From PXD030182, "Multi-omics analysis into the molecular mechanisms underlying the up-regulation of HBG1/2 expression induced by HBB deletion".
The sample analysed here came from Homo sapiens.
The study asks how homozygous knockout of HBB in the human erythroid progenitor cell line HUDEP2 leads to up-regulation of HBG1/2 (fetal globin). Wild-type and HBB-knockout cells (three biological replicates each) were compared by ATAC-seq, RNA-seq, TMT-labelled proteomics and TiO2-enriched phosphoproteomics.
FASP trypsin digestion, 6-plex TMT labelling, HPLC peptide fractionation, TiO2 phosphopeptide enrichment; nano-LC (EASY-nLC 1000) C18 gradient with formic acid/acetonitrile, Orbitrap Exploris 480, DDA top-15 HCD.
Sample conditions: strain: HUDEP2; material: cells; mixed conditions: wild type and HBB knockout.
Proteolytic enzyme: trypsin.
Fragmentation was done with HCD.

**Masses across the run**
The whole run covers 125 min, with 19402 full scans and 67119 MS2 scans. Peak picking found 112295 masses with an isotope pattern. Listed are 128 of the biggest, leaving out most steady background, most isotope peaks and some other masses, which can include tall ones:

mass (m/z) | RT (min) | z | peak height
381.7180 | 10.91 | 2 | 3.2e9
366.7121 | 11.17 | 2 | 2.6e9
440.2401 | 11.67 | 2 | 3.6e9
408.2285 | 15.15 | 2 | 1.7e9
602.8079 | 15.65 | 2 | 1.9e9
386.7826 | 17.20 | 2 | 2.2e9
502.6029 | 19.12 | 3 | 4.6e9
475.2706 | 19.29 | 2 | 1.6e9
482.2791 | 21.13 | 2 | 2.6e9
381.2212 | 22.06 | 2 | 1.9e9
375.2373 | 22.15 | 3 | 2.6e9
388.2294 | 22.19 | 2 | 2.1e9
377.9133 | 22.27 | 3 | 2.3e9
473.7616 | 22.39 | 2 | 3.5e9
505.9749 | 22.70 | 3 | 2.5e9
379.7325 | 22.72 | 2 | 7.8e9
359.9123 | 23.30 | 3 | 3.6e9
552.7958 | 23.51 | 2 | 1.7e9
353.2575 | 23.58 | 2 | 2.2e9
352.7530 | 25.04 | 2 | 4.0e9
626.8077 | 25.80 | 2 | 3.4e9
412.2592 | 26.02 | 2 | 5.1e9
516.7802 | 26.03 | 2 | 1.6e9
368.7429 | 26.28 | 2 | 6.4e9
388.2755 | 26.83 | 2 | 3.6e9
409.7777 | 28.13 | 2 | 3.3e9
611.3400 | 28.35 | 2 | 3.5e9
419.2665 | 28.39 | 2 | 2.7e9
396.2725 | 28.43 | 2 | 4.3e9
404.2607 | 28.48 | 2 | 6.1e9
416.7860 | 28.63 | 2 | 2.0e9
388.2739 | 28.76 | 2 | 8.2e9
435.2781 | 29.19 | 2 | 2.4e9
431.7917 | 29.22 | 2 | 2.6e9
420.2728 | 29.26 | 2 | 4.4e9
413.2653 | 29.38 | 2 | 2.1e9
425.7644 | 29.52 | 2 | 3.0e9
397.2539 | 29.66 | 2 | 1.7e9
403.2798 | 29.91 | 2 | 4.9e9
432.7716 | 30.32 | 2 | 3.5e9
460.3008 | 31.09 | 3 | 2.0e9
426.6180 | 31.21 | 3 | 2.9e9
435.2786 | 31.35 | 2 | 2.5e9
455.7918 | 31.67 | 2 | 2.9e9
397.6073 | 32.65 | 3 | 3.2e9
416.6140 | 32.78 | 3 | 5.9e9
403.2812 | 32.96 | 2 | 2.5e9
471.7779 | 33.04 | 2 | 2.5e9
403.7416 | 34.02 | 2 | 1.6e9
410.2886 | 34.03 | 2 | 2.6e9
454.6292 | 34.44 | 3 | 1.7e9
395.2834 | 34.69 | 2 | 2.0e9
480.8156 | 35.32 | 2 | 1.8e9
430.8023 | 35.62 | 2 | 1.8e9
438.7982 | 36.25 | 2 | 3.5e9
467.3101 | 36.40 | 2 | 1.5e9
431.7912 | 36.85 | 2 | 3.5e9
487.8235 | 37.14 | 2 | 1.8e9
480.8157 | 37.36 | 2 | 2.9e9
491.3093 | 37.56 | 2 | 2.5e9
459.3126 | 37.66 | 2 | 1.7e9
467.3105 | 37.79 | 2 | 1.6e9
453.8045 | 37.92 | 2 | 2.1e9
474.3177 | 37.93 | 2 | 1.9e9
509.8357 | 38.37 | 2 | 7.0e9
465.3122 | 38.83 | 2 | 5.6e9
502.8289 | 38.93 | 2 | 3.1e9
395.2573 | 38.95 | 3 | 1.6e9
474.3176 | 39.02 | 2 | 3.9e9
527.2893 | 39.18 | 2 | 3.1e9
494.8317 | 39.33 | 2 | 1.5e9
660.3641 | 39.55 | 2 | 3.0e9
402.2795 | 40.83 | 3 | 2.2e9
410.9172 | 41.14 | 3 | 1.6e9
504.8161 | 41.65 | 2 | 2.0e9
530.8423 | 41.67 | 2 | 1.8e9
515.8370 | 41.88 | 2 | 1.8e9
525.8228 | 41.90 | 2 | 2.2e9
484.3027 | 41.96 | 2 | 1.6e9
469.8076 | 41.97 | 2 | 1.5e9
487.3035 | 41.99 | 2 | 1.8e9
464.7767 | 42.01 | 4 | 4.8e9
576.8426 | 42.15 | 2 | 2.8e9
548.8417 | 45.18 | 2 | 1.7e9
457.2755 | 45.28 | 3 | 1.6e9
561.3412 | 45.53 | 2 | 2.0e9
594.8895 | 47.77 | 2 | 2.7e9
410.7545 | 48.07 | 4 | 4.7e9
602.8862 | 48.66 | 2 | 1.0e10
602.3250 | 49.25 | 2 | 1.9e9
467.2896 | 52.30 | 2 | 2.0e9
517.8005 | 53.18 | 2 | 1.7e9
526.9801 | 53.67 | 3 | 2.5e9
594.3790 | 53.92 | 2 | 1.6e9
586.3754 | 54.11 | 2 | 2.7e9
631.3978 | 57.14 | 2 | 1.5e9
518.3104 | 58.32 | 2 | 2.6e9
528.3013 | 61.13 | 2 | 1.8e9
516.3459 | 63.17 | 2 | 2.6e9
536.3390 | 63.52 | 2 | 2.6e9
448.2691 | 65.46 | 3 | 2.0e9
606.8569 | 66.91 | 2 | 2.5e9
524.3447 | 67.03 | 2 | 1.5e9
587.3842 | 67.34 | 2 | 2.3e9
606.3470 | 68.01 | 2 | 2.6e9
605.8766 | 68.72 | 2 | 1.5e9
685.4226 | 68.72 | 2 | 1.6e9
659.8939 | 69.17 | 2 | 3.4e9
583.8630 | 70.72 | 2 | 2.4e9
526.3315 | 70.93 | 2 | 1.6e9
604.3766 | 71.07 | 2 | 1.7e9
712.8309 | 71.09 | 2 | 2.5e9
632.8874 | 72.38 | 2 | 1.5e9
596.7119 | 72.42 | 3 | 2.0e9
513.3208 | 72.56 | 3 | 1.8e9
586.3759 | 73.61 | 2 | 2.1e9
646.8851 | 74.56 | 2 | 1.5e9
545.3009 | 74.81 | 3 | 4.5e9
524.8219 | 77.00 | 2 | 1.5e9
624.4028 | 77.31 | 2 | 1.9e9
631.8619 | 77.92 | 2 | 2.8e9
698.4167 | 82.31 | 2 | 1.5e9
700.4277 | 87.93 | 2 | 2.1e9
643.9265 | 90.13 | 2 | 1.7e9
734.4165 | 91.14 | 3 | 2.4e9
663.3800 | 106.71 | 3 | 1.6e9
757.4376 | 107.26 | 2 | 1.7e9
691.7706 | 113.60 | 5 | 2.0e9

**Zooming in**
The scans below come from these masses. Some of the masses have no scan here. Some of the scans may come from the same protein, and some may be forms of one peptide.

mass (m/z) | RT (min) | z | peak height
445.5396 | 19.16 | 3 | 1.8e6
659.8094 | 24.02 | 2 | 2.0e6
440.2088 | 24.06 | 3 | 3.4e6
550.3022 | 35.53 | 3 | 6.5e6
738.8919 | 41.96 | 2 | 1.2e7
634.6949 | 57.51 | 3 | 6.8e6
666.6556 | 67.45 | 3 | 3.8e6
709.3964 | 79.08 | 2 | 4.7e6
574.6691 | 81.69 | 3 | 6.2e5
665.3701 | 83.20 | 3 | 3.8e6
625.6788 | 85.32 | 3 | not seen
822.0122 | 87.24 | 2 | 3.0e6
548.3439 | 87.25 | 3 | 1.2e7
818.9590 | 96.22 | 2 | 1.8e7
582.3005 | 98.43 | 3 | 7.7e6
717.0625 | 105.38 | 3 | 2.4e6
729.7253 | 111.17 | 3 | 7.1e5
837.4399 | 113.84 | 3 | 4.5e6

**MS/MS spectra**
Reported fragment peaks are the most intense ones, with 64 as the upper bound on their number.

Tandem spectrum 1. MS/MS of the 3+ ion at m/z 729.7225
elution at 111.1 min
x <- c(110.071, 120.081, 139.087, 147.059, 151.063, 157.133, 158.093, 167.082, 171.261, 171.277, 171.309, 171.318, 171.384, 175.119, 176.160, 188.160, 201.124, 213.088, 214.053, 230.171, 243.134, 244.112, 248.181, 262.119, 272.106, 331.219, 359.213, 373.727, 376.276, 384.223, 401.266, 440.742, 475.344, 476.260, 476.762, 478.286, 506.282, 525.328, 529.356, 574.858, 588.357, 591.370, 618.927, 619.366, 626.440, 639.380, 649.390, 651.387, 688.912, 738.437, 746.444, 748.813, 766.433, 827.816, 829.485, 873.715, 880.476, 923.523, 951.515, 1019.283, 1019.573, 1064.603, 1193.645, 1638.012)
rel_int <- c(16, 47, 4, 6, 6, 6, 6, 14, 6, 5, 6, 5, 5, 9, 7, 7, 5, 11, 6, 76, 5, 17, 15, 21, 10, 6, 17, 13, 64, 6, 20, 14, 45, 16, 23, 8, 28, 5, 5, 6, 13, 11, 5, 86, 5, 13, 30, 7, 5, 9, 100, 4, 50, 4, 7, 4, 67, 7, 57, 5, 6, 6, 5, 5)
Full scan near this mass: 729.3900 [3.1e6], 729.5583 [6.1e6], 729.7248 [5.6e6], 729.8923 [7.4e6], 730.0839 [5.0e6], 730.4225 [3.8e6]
Rank 1: [+229.1629]-EFLFNAIETM[+15.9949]PC[+71.0371]VK[+229.1629]
Probability: 90%
Interpreted peaks: 746.444 = y4; 619.366 = b3; 230.171 = cleaved tag; 880.476 = b5; 376.276 = y1; 951.515 = b6; 766.433 = b4; 120.081 = imm F; 475.344 = y2; 649.390 = y3; 506.282 = b2; 262.119 = internal FN; 244.112 = internal PC[+71.0371]-CO; 359.213 = b1; 373.727 = y4++; 591.370 = a3; 272.106 = internal PC[+71.0371]; 738.437 = a4; 478.286 = a2; 923.523 = a6; 829.485 = y5-CH4SO; 1064.603 = b7; 331.219 = a1; 243.134 = internal IE; 1193.645 = b8

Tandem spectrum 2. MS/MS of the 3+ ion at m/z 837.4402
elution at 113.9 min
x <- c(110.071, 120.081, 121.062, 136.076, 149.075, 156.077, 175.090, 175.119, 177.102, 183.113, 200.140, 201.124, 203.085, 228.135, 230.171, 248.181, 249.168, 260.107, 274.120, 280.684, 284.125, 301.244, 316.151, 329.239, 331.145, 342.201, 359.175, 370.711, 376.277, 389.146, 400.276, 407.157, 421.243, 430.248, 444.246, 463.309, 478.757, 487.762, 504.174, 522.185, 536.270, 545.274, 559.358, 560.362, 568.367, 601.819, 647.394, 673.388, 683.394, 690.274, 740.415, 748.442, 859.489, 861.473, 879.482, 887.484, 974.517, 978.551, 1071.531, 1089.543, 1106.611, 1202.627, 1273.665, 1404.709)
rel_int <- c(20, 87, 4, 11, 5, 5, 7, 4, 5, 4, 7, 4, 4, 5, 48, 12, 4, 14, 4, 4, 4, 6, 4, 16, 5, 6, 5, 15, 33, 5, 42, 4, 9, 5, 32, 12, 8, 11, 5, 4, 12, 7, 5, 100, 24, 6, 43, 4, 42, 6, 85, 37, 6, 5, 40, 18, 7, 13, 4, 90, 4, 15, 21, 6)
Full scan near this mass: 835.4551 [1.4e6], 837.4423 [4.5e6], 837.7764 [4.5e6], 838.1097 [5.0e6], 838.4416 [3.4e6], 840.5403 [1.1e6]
Rank 1: (tmt)-VAPADGFSDLAMQVMTSPSK(tmt)
Probability: 99%
Interpreted peaks: 560.362 = y3; 1089.543 = b9; 120.081 = imm F; 740.415 = b6; 230.171 = cleaved tag; 647.394 = y4; 400.276 = b2; 683.394 = b5; 879.482 = y6; 748.442 = y5; 376.277 = y1; 568.367 = b4; 1273.665 = b11; 887.484 = b7; 329.239 = b1; 1202.627 = b10; 260.107 = internal MQ; 978.551 = y7; 463.309 = y2; 200.140 = internal QV-CO; 175.090 = internal AM-CO; 974.517 = b8; 1404.709 = b12; 859.489 = a7; 301.244 = a1; 228.135 = internal QV; 359.175 = internal MQV; 861.473 = y6-H2O; 331.145 = internal AMQ; 203.085 = internal AM; 280.684 = y3++; 1071.531 = b9-H2O; 316.151 = internal SDL; 1106.611 = y8; 284.125 = internal PAD; 407.157 = internal DGFS

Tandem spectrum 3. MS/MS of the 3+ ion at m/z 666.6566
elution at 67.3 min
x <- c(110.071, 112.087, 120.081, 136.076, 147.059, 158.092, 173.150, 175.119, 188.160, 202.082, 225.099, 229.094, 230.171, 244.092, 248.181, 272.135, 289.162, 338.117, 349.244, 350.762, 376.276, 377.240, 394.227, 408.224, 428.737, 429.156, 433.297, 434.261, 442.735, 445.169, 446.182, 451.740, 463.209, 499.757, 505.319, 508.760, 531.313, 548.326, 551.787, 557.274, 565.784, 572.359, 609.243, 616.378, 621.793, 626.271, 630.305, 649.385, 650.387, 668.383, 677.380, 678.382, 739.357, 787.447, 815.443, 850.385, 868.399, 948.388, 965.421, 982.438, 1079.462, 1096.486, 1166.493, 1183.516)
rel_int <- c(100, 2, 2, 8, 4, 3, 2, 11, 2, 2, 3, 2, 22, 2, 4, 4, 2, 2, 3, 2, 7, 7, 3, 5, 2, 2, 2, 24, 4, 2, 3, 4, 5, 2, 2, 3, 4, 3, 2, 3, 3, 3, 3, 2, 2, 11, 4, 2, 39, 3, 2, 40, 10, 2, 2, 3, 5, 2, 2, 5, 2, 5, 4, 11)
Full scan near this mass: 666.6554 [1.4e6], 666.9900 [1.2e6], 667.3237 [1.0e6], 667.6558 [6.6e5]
Rank 1: [+229.1629]-FGPFHSNNEIYC[+71.0371]NR
Probability: 90%
Interpreted peaks: 110.071 = imm H; 678.382 = b4; 650.387 = a4; 434.261 = b2; 230.171 = cleaved tag; 1183.516 = y9; 175.119 = y1; 626.271 = y4; 739.357 = y5; 136.076 = imm Y; 377.240 = b1; 868.399 = y6; 982.438 = y7; 1096.486 = y8; 463.209 = y3; 408.224 = b5++; 442.735 = b6-H2O++; 531.313 = b3; 272.135 = y2-NH3; 630.305 = b9++; 451.740 = b6++; 1166.493 = y9-NH3; 225.099 = internal HS; 349.244 = a1; 158.092 = y1-NH3; 565.784 = b8++; 446.182 = y3-NH3; 609.243 = y4-NH3; 508.760 = b7++; 557.274 = b8-NH3++; 850.385 = y6-H2O; 787.447 = a5; 202.082 = internal SN; 244.092 = internal NE; 120.081 = imm F; 338.117 = internal YC[+71.0371]; 289.162 = y2; 499.757 = b7-H2O++; 445.169 = internal SNNE; 229.094 = internal NN; 112.087 = imm R-NH3; 1079.462 = y8-NH3; 965.421 = y7-NH3; 815.443 = b5; 621.793 = b9-NH3++

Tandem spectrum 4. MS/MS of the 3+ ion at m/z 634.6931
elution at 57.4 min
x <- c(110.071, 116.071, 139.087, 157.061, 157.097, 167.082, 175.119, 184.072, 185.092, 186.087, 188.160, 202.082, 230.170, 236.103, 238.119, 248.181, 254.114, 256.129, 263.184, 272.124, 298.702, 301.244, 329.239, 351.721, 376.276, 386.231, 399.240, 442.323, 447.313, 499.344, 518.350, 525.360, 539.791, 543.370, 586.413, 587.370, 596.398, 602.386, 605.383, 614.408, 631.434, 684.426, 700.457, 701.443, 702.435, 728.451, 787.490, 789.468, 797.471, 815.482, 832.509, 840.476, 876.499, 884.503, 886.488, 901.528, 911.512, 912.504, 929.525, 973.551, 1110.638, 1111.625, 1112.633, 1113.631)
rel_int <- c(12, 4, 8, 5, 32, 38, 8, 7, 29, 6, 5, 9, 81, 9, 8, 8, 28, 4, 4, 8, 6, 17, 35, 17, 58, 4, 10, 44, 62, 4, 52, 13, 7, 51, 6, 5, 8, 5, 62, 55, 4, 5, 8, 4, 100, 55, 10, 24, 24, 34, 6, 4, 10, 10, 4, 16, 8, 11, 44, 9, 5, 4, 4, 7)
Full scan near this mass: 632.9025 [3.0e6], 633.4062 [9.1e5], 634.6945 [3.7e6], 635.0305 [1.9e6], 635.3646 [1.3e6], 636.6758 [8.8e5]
Rank 1: (tmt)-VLTANSNPSSPSAAK(tmt)
Probability: 99%
Interpreted peaks: 702.435 = y5; 230.170 = cleaved tag; 447.313 = y2; 605.383 = y4; 376.276 = y1; 614.408 = b4; 728.451 = b5; 518.350 = y3; 543.370 = b3; 442.323 = b2; 929.525 = b7; 167.082 = internal PS-H2O; 329.239 = b1; 815.482 = b6; 157.097 = internal PS-CO; 185.092 = internal PS; 254.114 = internal PSS-H2O; 797.471 = b6-H2O; 789.468 = y6; 351.721 = y5++; 301.244 = a1; 901.528 = a7; 525.360 = b3-H2O; 912.504 = b7-NH3; 876.499 = y7; 787.490 = a6; 202.082 = internal NS; 973.551 = y8; 596.398 = b4-H2O; 911.512 = b7-H2O; 272.124 = internal PSS; 238.119 = internal PSA-H2O; 700.457 = a5; 184.072 = internal NS-H2O; 586.413 = a4; 186.087 = internal AN; 587.370 = y4-H2O; 684.426 = y5-H2O; 386.231 = y6-H2O++; 256.129 = internal PSA

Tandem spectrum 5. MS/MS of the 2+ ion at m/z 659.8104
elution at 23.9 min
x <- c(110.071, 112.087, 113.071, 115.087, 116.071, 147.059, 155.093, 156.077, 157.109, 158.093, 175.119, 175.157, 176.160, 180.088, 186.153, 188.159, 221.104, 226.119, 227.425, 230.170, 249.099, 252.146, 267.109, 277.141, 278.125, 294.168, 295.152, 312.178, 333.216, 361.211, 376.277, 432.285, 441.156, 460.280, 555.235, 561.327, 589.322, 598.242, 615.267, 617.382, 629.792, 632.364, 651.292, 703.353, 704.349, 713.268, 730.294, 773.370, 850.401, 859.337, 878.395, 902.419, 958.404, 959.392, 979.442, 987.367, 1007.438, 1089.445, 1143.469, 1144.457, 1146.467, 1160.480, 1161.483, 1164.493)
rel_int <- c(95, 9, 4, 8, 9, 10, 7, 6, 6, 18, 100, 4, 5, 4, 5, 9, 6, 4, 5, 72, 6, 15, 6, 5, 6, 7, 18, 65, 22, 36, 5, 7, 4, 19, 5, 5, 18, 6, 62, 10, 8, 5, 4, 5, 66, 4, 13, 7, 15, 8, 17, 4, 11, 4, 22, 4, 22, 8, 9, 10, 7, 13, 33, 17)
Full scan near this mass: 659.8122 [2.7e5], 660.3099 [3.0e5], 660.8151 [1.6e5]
Rank 1: [+229.1629]-MVEDC[+71.0371]EHR
Probability: 90%
Interpreted peaks: 175.119 = y1; 110.071 = imm H; 230.170 = cleaved tag; 704.349 = b4; 312.178 = y2; 615.267 = y4; 361.211 = b1; 333.216 = a1; 979.442 = a6; 1007.438 = b6; 460.280 = b2; 295.152 = y2-NH3; 158.093 = y1-NH3; 589.322 = b3; 878.395 = b5; 850.401 = a5; 730.294 = y5; 958.404 = y7; 112.087 = imm R-NH3; 859.337 = y6; 294.168 = y2-H2O; 432.285 = a2; 157.109 = y1-H2O; 598.242 = y4-NH3; 267.109 = internal EH; 249.099 = internal EH-H2O; 561.327 = a3; 441.156 = internal C[+71.0371]EH; 713.268 = y5-NH3; 651.292 = prec-NH3++

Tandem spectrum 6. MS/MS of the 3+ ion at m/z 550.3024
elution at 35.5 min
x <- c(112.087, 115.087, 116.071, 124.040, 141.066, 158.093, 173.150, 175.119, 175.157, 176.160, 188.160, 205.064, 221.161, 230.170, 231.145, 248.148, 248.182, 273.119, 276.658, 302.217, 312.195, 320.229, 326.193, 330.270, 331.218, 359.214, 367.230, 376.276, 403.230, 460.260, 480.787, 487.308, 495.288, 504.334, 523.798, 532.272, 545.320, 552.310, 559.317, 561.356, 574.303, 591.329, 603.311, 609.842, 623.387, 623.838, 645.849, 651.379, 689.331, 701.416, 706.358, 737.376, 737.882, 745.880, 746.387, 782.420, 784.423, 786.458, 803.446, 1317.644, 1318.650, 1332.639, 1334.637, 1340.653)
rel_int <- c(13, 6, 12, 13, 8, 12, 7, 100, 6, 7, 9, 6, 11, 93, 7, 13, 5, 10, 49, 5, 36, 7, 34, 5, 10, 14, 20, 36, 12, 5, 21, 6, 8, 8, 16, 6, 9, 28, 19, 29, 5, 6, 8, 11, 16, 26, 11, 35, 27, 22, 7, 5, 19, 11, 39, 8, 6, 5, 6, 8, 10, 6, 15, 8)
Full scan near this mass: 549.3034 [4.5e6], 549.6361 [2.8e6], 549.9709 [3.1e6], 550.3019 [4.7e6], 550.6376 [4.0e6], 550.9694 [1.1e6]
Rank 1: (tmt)-ETNDK(tmt)AELDR
Probability: 99%
Interpreted peaks: 175.119 = y1; 230.170 = cleaved tag; 689.331 = b4; 623.838 = b7++; 480.787 = y6++; 559.317 = b6++; 523.798 = b5++; 359.214 = b1; 112.087 = imm R-NH3; 403.230 = y3; 158.093 = y1-NH3; 645.849 = y9++; 273.119 = y2-NH3; 331.218 = a1; 603.311 = y5; 532.272 = y4; 460.260 = b2; 574.303 = b3

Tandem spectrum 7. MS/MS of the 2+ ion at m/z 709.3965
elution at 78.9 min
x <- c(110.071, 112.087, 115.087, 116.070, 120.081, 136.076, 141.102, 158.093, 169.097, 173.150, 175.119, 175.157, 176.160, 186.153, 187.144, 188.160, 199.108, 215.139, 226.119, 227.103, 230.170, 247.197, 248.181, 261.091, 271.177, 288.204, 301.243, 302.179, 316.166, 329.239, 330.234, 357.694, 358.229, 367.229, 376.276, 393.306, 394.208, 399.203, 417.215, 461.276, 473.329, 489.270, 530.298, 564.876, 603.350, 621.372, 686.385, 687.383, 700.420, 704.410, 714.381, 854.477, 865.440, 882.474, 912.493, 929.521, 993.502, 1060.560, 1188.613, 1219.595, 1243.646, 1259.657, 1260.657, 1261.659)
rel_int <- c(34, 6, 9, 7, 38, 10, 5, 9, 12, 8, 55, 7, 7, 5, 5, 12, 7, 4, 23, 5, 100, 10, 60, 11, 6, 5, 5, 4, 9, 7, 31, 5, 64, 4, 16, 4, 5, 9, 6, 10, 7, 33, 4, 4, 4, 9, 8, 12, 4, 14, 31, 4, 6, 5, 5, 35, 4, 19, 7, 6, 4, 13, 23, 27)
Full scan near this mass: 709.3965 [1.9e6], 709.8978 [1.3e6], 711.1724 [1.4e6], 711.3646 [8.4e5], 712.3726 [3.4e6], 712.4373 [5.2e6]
Rank 1: (tmt)-QMPQPAFTLR
Probability: 99%
Interpreted peaks: 230.170 = cleaved tag; 358.229 = b1; 175.119 = y1; 120.081 = imm F; 929.521 = y8; 489.270 = b2; 714.381 = b4; 330.234 = a1; 226.119 = internal PQ; 1060.560 = y9; 704.410 = y6; 687.383 = y6-NH3; 169.097 = internal PA; 461.276 = a2; 158.093 = y1-NH3; 316.166 = internal PAF; 686.385 = a4; 417.215 = internal PAFT; 865.440 = b6-NH3; 271.177 = y2-NH3; 112.087 = imm R-NH3; 882.474 = b6; 912.493 = y8-NH3; 141.102 = internal PA-CO; 394.208 = internal PQPA; 187.144 = internal TL-CO; 288.204 = y2; 854.477 = a6; 215.139 = internal TL; 530.298 = internal PAFTL

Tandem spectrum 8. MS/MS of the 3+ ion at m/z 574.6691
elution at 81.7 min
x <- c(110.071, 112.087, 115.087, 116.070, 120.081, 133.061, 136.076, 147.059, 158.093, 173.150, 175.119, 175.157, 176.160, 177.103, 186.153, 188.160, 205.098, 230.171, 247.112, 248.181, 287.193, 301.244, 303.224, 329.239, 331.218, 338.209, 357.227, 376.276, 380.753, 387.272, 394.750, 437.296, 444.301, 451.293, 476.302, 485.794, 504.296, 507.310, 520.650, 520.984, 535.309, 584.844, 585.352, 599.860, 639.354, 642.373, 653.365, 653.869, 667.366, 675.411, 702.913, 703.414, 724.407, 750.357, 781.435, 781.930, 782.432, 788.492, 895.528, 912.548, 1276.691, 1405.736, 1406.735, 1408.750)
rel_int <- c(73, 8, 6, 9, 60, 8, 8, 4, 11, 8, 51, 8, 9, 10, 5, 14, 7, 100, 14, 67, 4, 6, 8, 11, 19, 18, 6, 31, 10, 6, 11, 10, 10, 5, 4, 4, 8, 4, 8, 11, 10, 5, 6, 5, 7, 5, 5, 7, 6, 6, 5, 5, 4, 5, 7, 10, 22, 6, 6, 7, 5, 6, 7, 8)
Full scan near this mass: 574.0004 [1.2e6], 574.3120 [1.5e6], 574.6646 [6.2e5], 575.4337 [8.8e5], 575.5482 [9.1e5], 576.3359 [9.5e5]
Rank 1: unknown

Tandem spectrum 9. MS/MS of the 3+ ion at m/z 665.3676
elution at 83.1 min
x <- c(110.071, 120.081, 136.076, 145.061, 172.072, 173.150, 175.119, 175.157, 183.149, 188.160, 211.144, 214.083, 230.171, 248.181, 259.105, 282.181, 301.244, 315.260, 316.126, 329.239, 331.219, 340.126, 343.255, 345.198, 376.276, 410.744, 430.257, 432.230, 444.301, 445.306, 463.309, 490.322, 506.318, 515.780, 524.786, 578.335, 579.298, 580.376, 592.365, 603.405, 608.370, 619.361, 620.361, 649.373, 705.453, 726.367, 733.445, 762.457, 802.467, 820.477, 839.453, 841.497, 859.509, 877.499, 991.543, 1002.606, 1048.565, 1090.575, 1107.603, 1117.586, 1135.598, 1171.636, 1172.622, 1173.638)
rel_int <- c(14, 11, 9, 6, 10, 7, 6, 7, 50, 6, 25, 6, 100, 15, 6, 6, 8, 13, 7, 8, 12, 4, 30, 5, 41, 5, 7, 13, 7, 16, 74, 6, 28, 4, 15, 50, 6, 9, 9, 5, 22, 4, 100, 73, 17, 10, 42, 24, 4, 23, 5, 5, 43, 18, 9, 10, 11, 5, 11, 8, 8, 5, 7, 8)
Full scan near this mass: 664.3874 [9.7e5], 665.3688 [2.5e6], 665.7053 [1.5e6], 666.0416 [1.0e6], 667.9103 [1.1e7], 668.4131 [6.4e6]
Rank 1: (tmt)-IYNISGNGSPLADSK(tmt)
Probability: 90%
Interpreted peaks: 230.171 = cleaved tag; 620.361 = b3; 463.309 = y2; 649.373 = y4; 183.149 = internal PL-CO; 578.335 = y3; 859.509 = y6; 733.445 = b4; 376.276 = y1; 343.255 = b1; 506.318 = b2; 211.144 = internal PL; 762.457 = y5; 820.477 = b5; 877.499 = b6; 705.453 = a4; 315.260 = a1; 1107.603 = a9; 1048.565 = b8; 172.072 = internal GN; 592.365 = a3; 991.543 = b7; 136.076 = imm Y; 1135.598 = b9; 316.126 = internal SGNG; 430.257 = y6++; 282.181 = internal PLA; 145.061 = internal SG; 259.105 = internal SGN; 841.497 = y6-H2O; 802.467 = b5-H2O
Likely co-fragmented peptide: (tmt)-SDFFINK(tmt)/2 at m/z 664.89, with 432.230 = b2; 490.322 = y2; 579.298 = b3; 603.405 = y3; 726.367 = b4; 839.453 = b5

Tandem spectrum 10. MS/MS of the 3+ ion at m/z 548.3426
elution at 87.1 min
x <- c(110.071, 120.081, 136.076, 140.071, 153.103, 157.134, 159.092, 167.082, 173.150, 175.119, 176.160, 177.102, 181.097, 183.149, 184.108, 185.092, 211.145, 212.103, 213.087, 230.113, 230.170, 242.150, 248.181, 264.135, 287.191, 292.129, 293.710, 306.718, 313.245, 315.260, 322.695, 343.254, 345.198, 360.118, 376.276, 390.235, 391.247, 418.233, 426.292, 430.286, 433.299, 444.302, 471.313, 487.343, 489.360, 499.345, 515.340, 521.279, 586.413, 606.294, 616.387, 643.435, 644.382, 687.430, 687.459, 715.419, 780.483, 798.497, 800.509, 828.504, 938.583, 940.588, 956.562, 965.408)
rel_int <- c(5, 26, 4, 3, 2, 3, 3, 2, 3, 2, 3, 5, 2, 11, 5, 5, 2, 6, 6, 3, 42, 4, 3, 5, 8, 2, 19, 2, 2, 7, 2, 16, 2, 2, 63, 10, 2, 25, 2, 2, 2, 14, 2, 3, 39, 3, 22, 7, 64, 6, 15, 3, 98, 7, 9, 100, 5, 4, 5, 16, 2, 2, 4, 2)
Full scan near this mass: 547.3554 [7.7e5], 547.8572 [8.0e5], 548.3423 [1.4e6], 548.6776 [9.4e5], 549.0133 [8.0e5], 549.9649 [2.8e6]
Rank 1: (tmt)-LTAEAIQTPLK(tmt)
Probability: 99%
Interpreted peaks: 715.419 = b5; 644.382 = b4; 586.413 = y3; 376.276 = y1; 230.170 = cleaved tag; 489.360 = y2; 515.340 = b3; 293.710 = y3++; 828.504 = b6; 343.254 = b1; 616.387 = a4; 444.302 = b2; 183.149 = internal PL-CO; 687.459 = y4; 315.260 = a1; 212.103 = internal QT-H2O; 800.509 = a6; 242.150 = internal IQ; 798.497 = y5-NH3; 956.562 = b7; 487.343 = a3; 230.113 = internal QT; 211.145 = internal PL; 426.292 = b2-H2O

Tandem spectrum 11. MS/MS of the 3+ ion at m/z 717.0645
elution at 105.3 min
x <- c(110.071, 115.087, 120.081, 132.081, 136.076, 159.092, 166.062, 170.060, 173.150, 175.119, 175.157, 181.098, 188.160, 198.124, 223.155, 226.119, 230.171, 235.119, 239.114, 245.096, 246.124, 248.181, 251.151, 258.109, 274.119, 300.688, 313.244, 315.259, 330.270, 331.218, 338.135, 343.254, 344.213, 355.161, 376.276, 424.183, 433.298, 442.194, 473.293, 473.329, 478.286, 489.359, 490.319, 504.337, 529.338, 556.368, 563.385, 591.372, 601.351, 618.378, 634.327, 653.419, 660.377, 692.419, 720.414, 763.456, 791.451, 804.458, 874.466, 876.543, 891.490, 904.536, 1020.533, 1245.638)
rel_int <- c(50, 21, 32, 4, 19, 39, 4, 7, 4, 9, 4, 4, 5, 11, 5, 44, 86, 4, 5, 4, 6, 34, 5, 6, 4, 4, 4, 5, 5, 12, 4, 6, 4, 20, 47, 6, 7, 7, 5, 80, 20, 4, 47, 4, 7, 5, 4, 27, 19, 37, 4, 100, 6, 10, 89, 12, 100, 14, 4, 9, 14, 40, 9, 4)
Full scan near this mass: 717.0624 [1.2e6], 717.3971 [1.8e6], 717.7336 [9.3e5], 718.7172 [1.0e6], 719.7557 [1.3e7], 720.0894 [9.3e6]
Rank 1: (tmt)-TFLEALPQESWQNK(tmt)
Probability: 99%
Interpreted peaks: 791.451 = b5; 720.414 = b4; 230.171 = cleaved tag; 490.319 = y2; 376.276 = y1; 226.119 = internal PQ; 904.536 = b6; 159.092 = imm W; 618.378 = y3; 120.081 = imm F; 591.372 = b3; 478.286 = b2; 355.161 = internal PQE; 601.351 = y3-NH3; 891.490 = y5; 804.458 = y4; 331.218 = b1; 763.456 = a5; 198.124 = internal PQ-CO; 692.419 = a4; 1020.533 = y6; 876.543 = a6; 442.194 = internal PQES; 258.109 = internal QE; 246.124 = internal SW-CO; 473.293 = y2-NH3; 1245.638 = y8; 874.466 = y5-NH3; 274.119 = internal SW

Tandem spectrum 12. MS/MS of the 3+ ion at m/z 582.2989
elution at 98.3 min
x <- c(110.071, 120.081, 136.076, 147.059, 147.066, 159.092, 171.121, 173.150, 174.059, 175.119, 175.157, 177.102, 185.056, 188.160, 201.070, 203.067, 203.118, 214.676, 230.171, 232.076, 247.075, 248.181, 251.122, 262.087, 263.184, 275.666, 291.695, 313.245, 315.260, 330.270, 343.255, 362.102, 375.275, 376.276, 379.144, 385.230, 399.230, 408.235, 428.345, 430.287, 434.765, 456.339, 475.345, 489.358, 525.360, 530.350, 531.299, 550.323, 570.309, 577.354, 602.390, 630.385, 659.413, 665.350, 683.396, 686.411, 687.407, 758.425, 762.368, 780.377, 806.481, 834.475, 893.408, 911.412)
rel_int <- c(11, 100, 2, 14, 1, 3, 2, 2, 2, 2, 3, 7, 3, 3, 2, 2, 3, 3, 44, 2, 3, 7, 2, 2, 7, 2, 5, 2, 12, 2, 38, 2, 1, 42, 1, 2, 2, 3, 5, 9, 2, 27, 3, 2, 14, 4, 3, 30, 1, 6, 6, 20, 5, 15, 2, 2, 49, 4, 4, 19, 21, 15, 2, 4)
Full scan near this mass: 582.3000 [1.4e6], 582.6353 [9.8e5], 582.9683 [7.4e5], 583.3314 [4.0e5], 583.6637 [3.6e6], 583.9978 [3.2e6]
Rank 1: [+229.1629]-LIC[+71.0371]GFMDDC[+71.0371]K[+229.1629]
Probability: 90%
Interpreted peaks: 120.081 = imm F; 687.407 = b4; 230.171 = cleaved tag; 376.276 = y1; 343.255 = b1; 550.323 = y2; 456.339 = b2; 806.481 = a5; 630.385 = b3; 780.377 = y4; 665.350 = y3; 834.475 = b5; 315.260 = a1; 602.390 = a3; 659.413 = a4; 428.345 = a2; 762.368 = y4-H2O; 911.412 = y5; 247.075 = internal MD; 232.076 = internal C[+71.0371]G; 893.408 = y5-H2O; 275.666 = y2++; 362.102 = internal MDD; 379.144 = internal C[+71.0371]GF

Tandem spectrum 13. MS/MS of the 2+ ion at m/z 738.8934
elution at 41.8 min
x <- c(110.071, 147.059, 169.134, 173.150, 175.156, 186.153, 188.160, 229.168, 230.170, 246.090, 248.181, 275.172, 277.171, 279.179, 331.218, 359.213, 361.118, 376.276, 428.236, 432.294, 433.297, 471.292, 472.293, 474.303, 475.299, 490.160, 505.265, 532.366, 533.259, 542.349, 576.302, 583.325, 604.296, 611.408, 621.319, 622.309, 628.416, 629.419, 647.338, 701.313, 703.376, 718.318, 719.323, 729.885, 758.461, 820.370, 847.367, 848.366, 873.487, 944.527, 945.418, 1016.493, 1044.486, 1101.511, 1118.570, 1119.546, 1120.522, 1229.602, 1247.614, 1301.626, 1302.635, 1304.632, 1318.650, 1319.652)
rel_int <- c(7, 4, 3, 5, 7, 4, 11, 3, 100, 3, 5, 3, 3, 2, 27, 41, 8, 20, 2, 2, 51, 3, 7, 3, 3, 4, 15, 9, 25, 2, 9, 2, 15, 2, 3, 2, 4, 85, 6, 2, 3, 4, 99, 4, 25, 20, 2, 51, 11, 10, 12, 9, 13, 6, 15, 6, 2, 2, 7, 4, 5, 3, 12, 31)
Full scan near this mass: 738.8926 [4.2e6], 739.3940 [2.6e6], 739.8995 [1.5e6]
Rank 1: [+229.1629]-EC[+71.0371]ADEPVGK[+229.1629]
Probability: 90%
Interpreted peaks: 230.170 = cleaved tag; 719.323 = b4; 629.419 = y4; 848.366 = b5; 433.297 = y2; 359.213 = b1; 331.218 = a1; 758.461 = y5; 533.259 = b2; 820.370 = a5; 376.276 = y1; 505.265 = a2; 1118.570 = y8; 604.296 = b3; 1044.486 = b7; 945.418 = b6; 873.487 = y6; 944.527 = y7; 576.302 = a3; 1016.493 = a7; 532.366 = y3; 361.118 = internal C[+71.0371]AD; 1101.511 = b8; 729.885 = prec-H2O++; 490.160 = internal C[+71.0371]ADE; 246.090 = internal C[+71.0371]A; 611.408 = y4-H2O; 701.313 = b4-H2O

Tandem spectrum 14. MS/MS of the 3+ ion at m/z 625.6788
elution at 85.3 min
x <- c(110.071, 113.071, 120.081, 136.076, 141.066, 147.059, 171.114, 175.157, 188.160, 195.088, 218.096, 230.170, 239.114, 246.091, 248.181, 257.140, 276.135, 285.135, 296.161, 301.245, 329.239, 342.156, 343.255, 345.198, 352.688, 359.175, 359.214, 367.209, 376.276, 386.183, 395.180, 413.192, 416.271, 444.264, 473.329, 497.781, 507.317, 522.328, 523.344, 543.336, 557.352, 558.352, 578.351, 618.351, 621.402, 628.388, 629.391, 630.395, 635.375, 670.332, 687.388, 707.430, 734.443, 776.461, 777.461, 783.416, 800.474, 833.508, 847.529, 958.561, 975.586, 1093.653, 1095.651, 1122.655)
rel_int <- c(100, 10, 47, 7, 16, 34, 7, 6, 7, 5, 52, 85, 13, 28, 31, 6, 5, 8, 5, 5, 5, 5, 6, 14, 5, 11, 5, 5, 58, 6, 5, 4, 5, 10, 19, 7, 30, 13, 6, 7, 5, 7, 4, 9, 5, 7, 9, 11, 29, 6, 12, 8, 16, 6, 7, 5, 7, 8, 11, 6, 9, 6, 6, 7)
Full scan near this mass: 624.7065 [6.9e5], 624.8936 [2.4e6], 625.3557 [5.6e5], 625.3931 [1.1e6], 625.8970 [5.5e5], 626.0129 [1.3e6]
Rank 1: C[+71.0371]AIGVTHFQLVQMK[+229.1629]
Probability: 90%
Interpreted peaks: 110.071 = imm H; 230.170 = cleaved tag; 376.276 = y1; 218.096 = a2; 120.081 = imm F; 147.059 = a1; 507.317 = y2; 635.375 = y3; 246.091 = b2; 734.443 = y4; 239.114 = internal TH; 847.529 = y5; 359.175 = b3; 975.586 = y6; 618.351 = y3-NH3; 285.135 = internal HF; 171.114 = internal IG; 1122.655 = y7; 386.183 = internal THF; 958.561 = y6-NH3; 257.140 = internal HF-CO; 276.135 = internal FQ; 359.214 = y4-NH3++; 413.192 = internal HFQ

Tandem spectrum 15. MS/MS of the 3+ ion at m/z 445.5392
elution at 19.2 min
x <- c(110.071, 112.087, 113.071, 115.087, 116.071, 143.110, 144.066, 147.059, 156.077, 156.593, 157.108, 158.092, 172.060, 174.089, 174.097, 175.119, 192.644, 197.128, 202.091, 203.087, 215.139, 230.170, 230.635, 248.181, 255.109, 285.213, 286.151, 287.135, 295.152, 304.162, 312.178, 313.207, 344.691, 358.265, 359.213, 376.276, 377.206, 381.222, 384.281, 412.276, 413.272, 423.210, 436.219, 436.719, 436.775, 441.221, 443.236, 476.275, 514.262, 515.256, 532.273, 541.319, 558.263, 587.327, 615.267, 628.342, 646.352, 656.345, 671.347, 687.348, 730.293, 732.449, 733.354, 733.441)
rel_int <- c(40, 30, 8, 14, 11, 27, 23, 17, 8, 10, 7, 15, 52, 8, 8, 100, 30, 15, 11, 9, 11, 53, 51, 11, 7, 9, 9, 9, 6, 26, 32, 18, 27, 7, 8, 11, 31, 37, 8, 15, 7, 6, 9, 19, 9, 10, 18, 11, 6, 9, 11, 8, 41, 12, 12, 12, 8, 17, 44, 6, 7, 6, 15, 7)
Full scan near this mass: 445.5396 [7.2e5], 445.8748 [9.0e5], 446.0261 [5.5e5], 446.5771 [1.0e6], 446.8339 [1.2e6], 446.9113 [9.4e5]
Compared with scan 5, this peptide measures about 15.99 Da heavier. Shared peaks include scan 5's y1, y2, y4 and y5. Shifted by that mass: scan 5's b1 to 377.206, b2 to 476.275.
Rank 1: [+229.1629]-M[+15.9949]VEDC[+71.0371]EHR
Probability: 90%
Interpreted peaks: 175.119 = y1; 230.170 = cleaved tag; 110.071 = imm H; 312.178 = y2; 377.206 = b1; 112.087 = imm R-NH3; 656.345 = b4-CH4SO; 158.092 = y1-NH3; 412.276 = b2-CH4SO; 615.267 = y4; 476.275 = b2; 441.221 = y3; 156.593 = y2++; 541.319 = b3-CH4SO; 157.108 = y1-H2O; 730.293 = y5; 295.152 = y2-NH3; 423.210 = y3-H2O

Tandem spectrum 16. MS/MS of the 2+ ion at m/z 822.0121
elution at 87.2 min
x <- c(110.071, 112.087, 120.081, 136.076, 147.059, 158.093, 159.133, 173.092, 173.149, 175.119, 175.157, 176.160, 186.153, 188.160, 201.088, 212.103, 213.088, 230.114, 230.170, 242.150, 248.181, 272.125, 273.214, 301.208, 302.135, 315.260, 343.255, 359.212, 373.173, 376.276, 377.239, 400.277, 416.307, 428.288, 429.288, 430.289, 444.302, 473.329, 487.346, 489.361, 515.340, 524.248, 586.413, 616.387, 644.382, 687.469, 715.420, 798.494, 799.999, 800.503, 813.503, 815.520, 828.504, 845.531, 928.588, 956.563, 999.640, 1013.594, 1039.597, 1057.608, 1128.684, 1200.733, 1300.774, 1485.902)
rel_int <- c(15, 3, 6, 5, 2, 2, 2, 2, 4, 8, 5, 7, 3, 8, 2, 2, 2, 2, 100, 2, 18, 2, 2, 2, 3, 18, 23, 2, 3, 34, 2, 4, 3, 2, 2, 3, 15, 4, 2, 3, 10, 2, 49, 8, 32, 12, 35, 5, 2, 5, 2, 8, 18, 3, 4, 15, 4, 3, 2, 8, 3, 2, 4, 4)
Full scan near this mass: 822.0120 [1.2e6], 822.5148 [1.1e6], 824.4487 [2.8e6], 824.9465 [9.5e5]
The same neutral mass as scan 10, in a different charge state and at about the same time. Recurring here: that scan's b3, b4, b5, b6, b7, y1, y2 and y3.
Rank 1: (tmt)-LTAEAIQTPLK(tmt)
Probability: 99%
Interpreted peaks: 230.170 = cleaved tag; 586.413 = y3; 715.420 = b5; 376.276 = y1; 644.382 = b4; 343.255 = b1; 828.504 = b6; 315.260 = a1; 444.302 = b2; 956.563 = b7; 515.340 = b3; 815.520 = y5; 1057.608 = b8; 616.387 = a4; 798.494 = y5-NH3; 800.503 = a6; 999.640 = y7; 1300.774 = y10; 1128.684 = y8; 489.361 = y2; 373.173 = internal TAEA; 416.307 = a2; 302.135 = internal TAE; 201.088 = internal AE; 487.346 = a3; 173.092 = internal TA; 1039.597 = b8-H2O; 813.503 = prec-NH3++; 212.103 = internal QT-H2O; 272.125 = internal AEA; 242.150 = internal IQ; 230.114 = internal QT

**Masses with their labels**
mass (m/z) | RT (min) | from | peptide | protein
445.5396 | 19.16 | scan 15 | [+229.1629]-M[+15.9949]VEDC[+71.0371]EHR | GLG1
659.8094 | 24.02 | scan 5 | [+229.1629]-MVEDC[+71.0371]EHR | GLG1
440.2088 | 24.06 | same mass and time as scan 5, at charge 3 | [+229.1629]-MVEDC[+71.0371]EHR | GLG1
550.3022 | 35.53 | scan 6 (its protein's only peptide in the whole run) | (tmt)-ETNDK(tmt)AELDR | IK (rests on one peptide)
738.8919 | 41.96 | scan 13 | [+229.1629]-EC[+71.0371]ADEPVGK[+229.1629] | GLG1
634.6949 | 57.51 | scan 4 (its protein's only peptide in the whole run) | (tmt)-VLTANSNPSSPSAAK(tmt) | MRGBP (rests on one peptide)
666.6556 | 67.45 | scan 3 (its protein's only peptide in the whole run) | [+229.1629]-FGPFHSNNEIYC[+71.0371]NR | KLHDC3 (rests on one peptide)
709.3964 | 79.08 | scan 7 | (tmt)-QMPQPAFTLR | CASP10 (or a close relative)
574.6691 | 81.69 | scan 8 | unlabelled | -
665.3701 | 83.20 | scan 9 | (tmt)-IYNISGNGSPLADSK(tmt) | CDCA8
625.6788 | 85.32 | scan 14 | C[+71.0371]AIGVTHFQLVQMK[+229.1629] | GLG1
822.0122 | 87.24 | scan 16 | (tmt)-LTAEAIQTPLK(tmt) | CDCA8
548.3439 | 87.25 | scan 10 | (tmt)-LTAEAIQTPLK(tmt) | CDCA8
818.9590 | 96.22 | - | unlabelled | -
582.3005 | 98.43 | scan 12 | [+229.1629]-LIC[+71.0371]GFMDDC[+71.0371]K[+229.1629] | GLG1
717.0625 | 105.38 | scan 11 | (tmt)-TFLEALPQESWQNK(tmt) | CASP10 (or a close relative)
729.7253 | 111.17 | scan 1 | [+229.1629]-EFLFNAIETM[+15.9949]PC[+71.0371]VK[+229.1629] | RRM2
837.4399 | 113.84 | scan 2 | (tmt)-VAPADGFSDLAMQVMTSPSK(tmt) | GLG1

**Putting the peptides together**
- Scans 2, 5, 12, 13, 14 and 15: 5 peptides of Golgi apparatus protein 1 (GLG1, Q92896). These scans cover residues 189-197, 233-242, 538-545, 734-747 and 1125-1144 of its 1179 residues.
- Scans 7 and 11: 2 peptides of Isoform 6 of Caspase-10 (CASP10, Q92851-6). These scans cover residues 222-235 and 432-441 of its 455 residues. Each could also come from a close relative.
- Scans 9, 10 and 16: 2 peptides of Borealin (CDCA8, Q53HL2). These scans cover residues 99-109 and 211-225 of its 280 residues.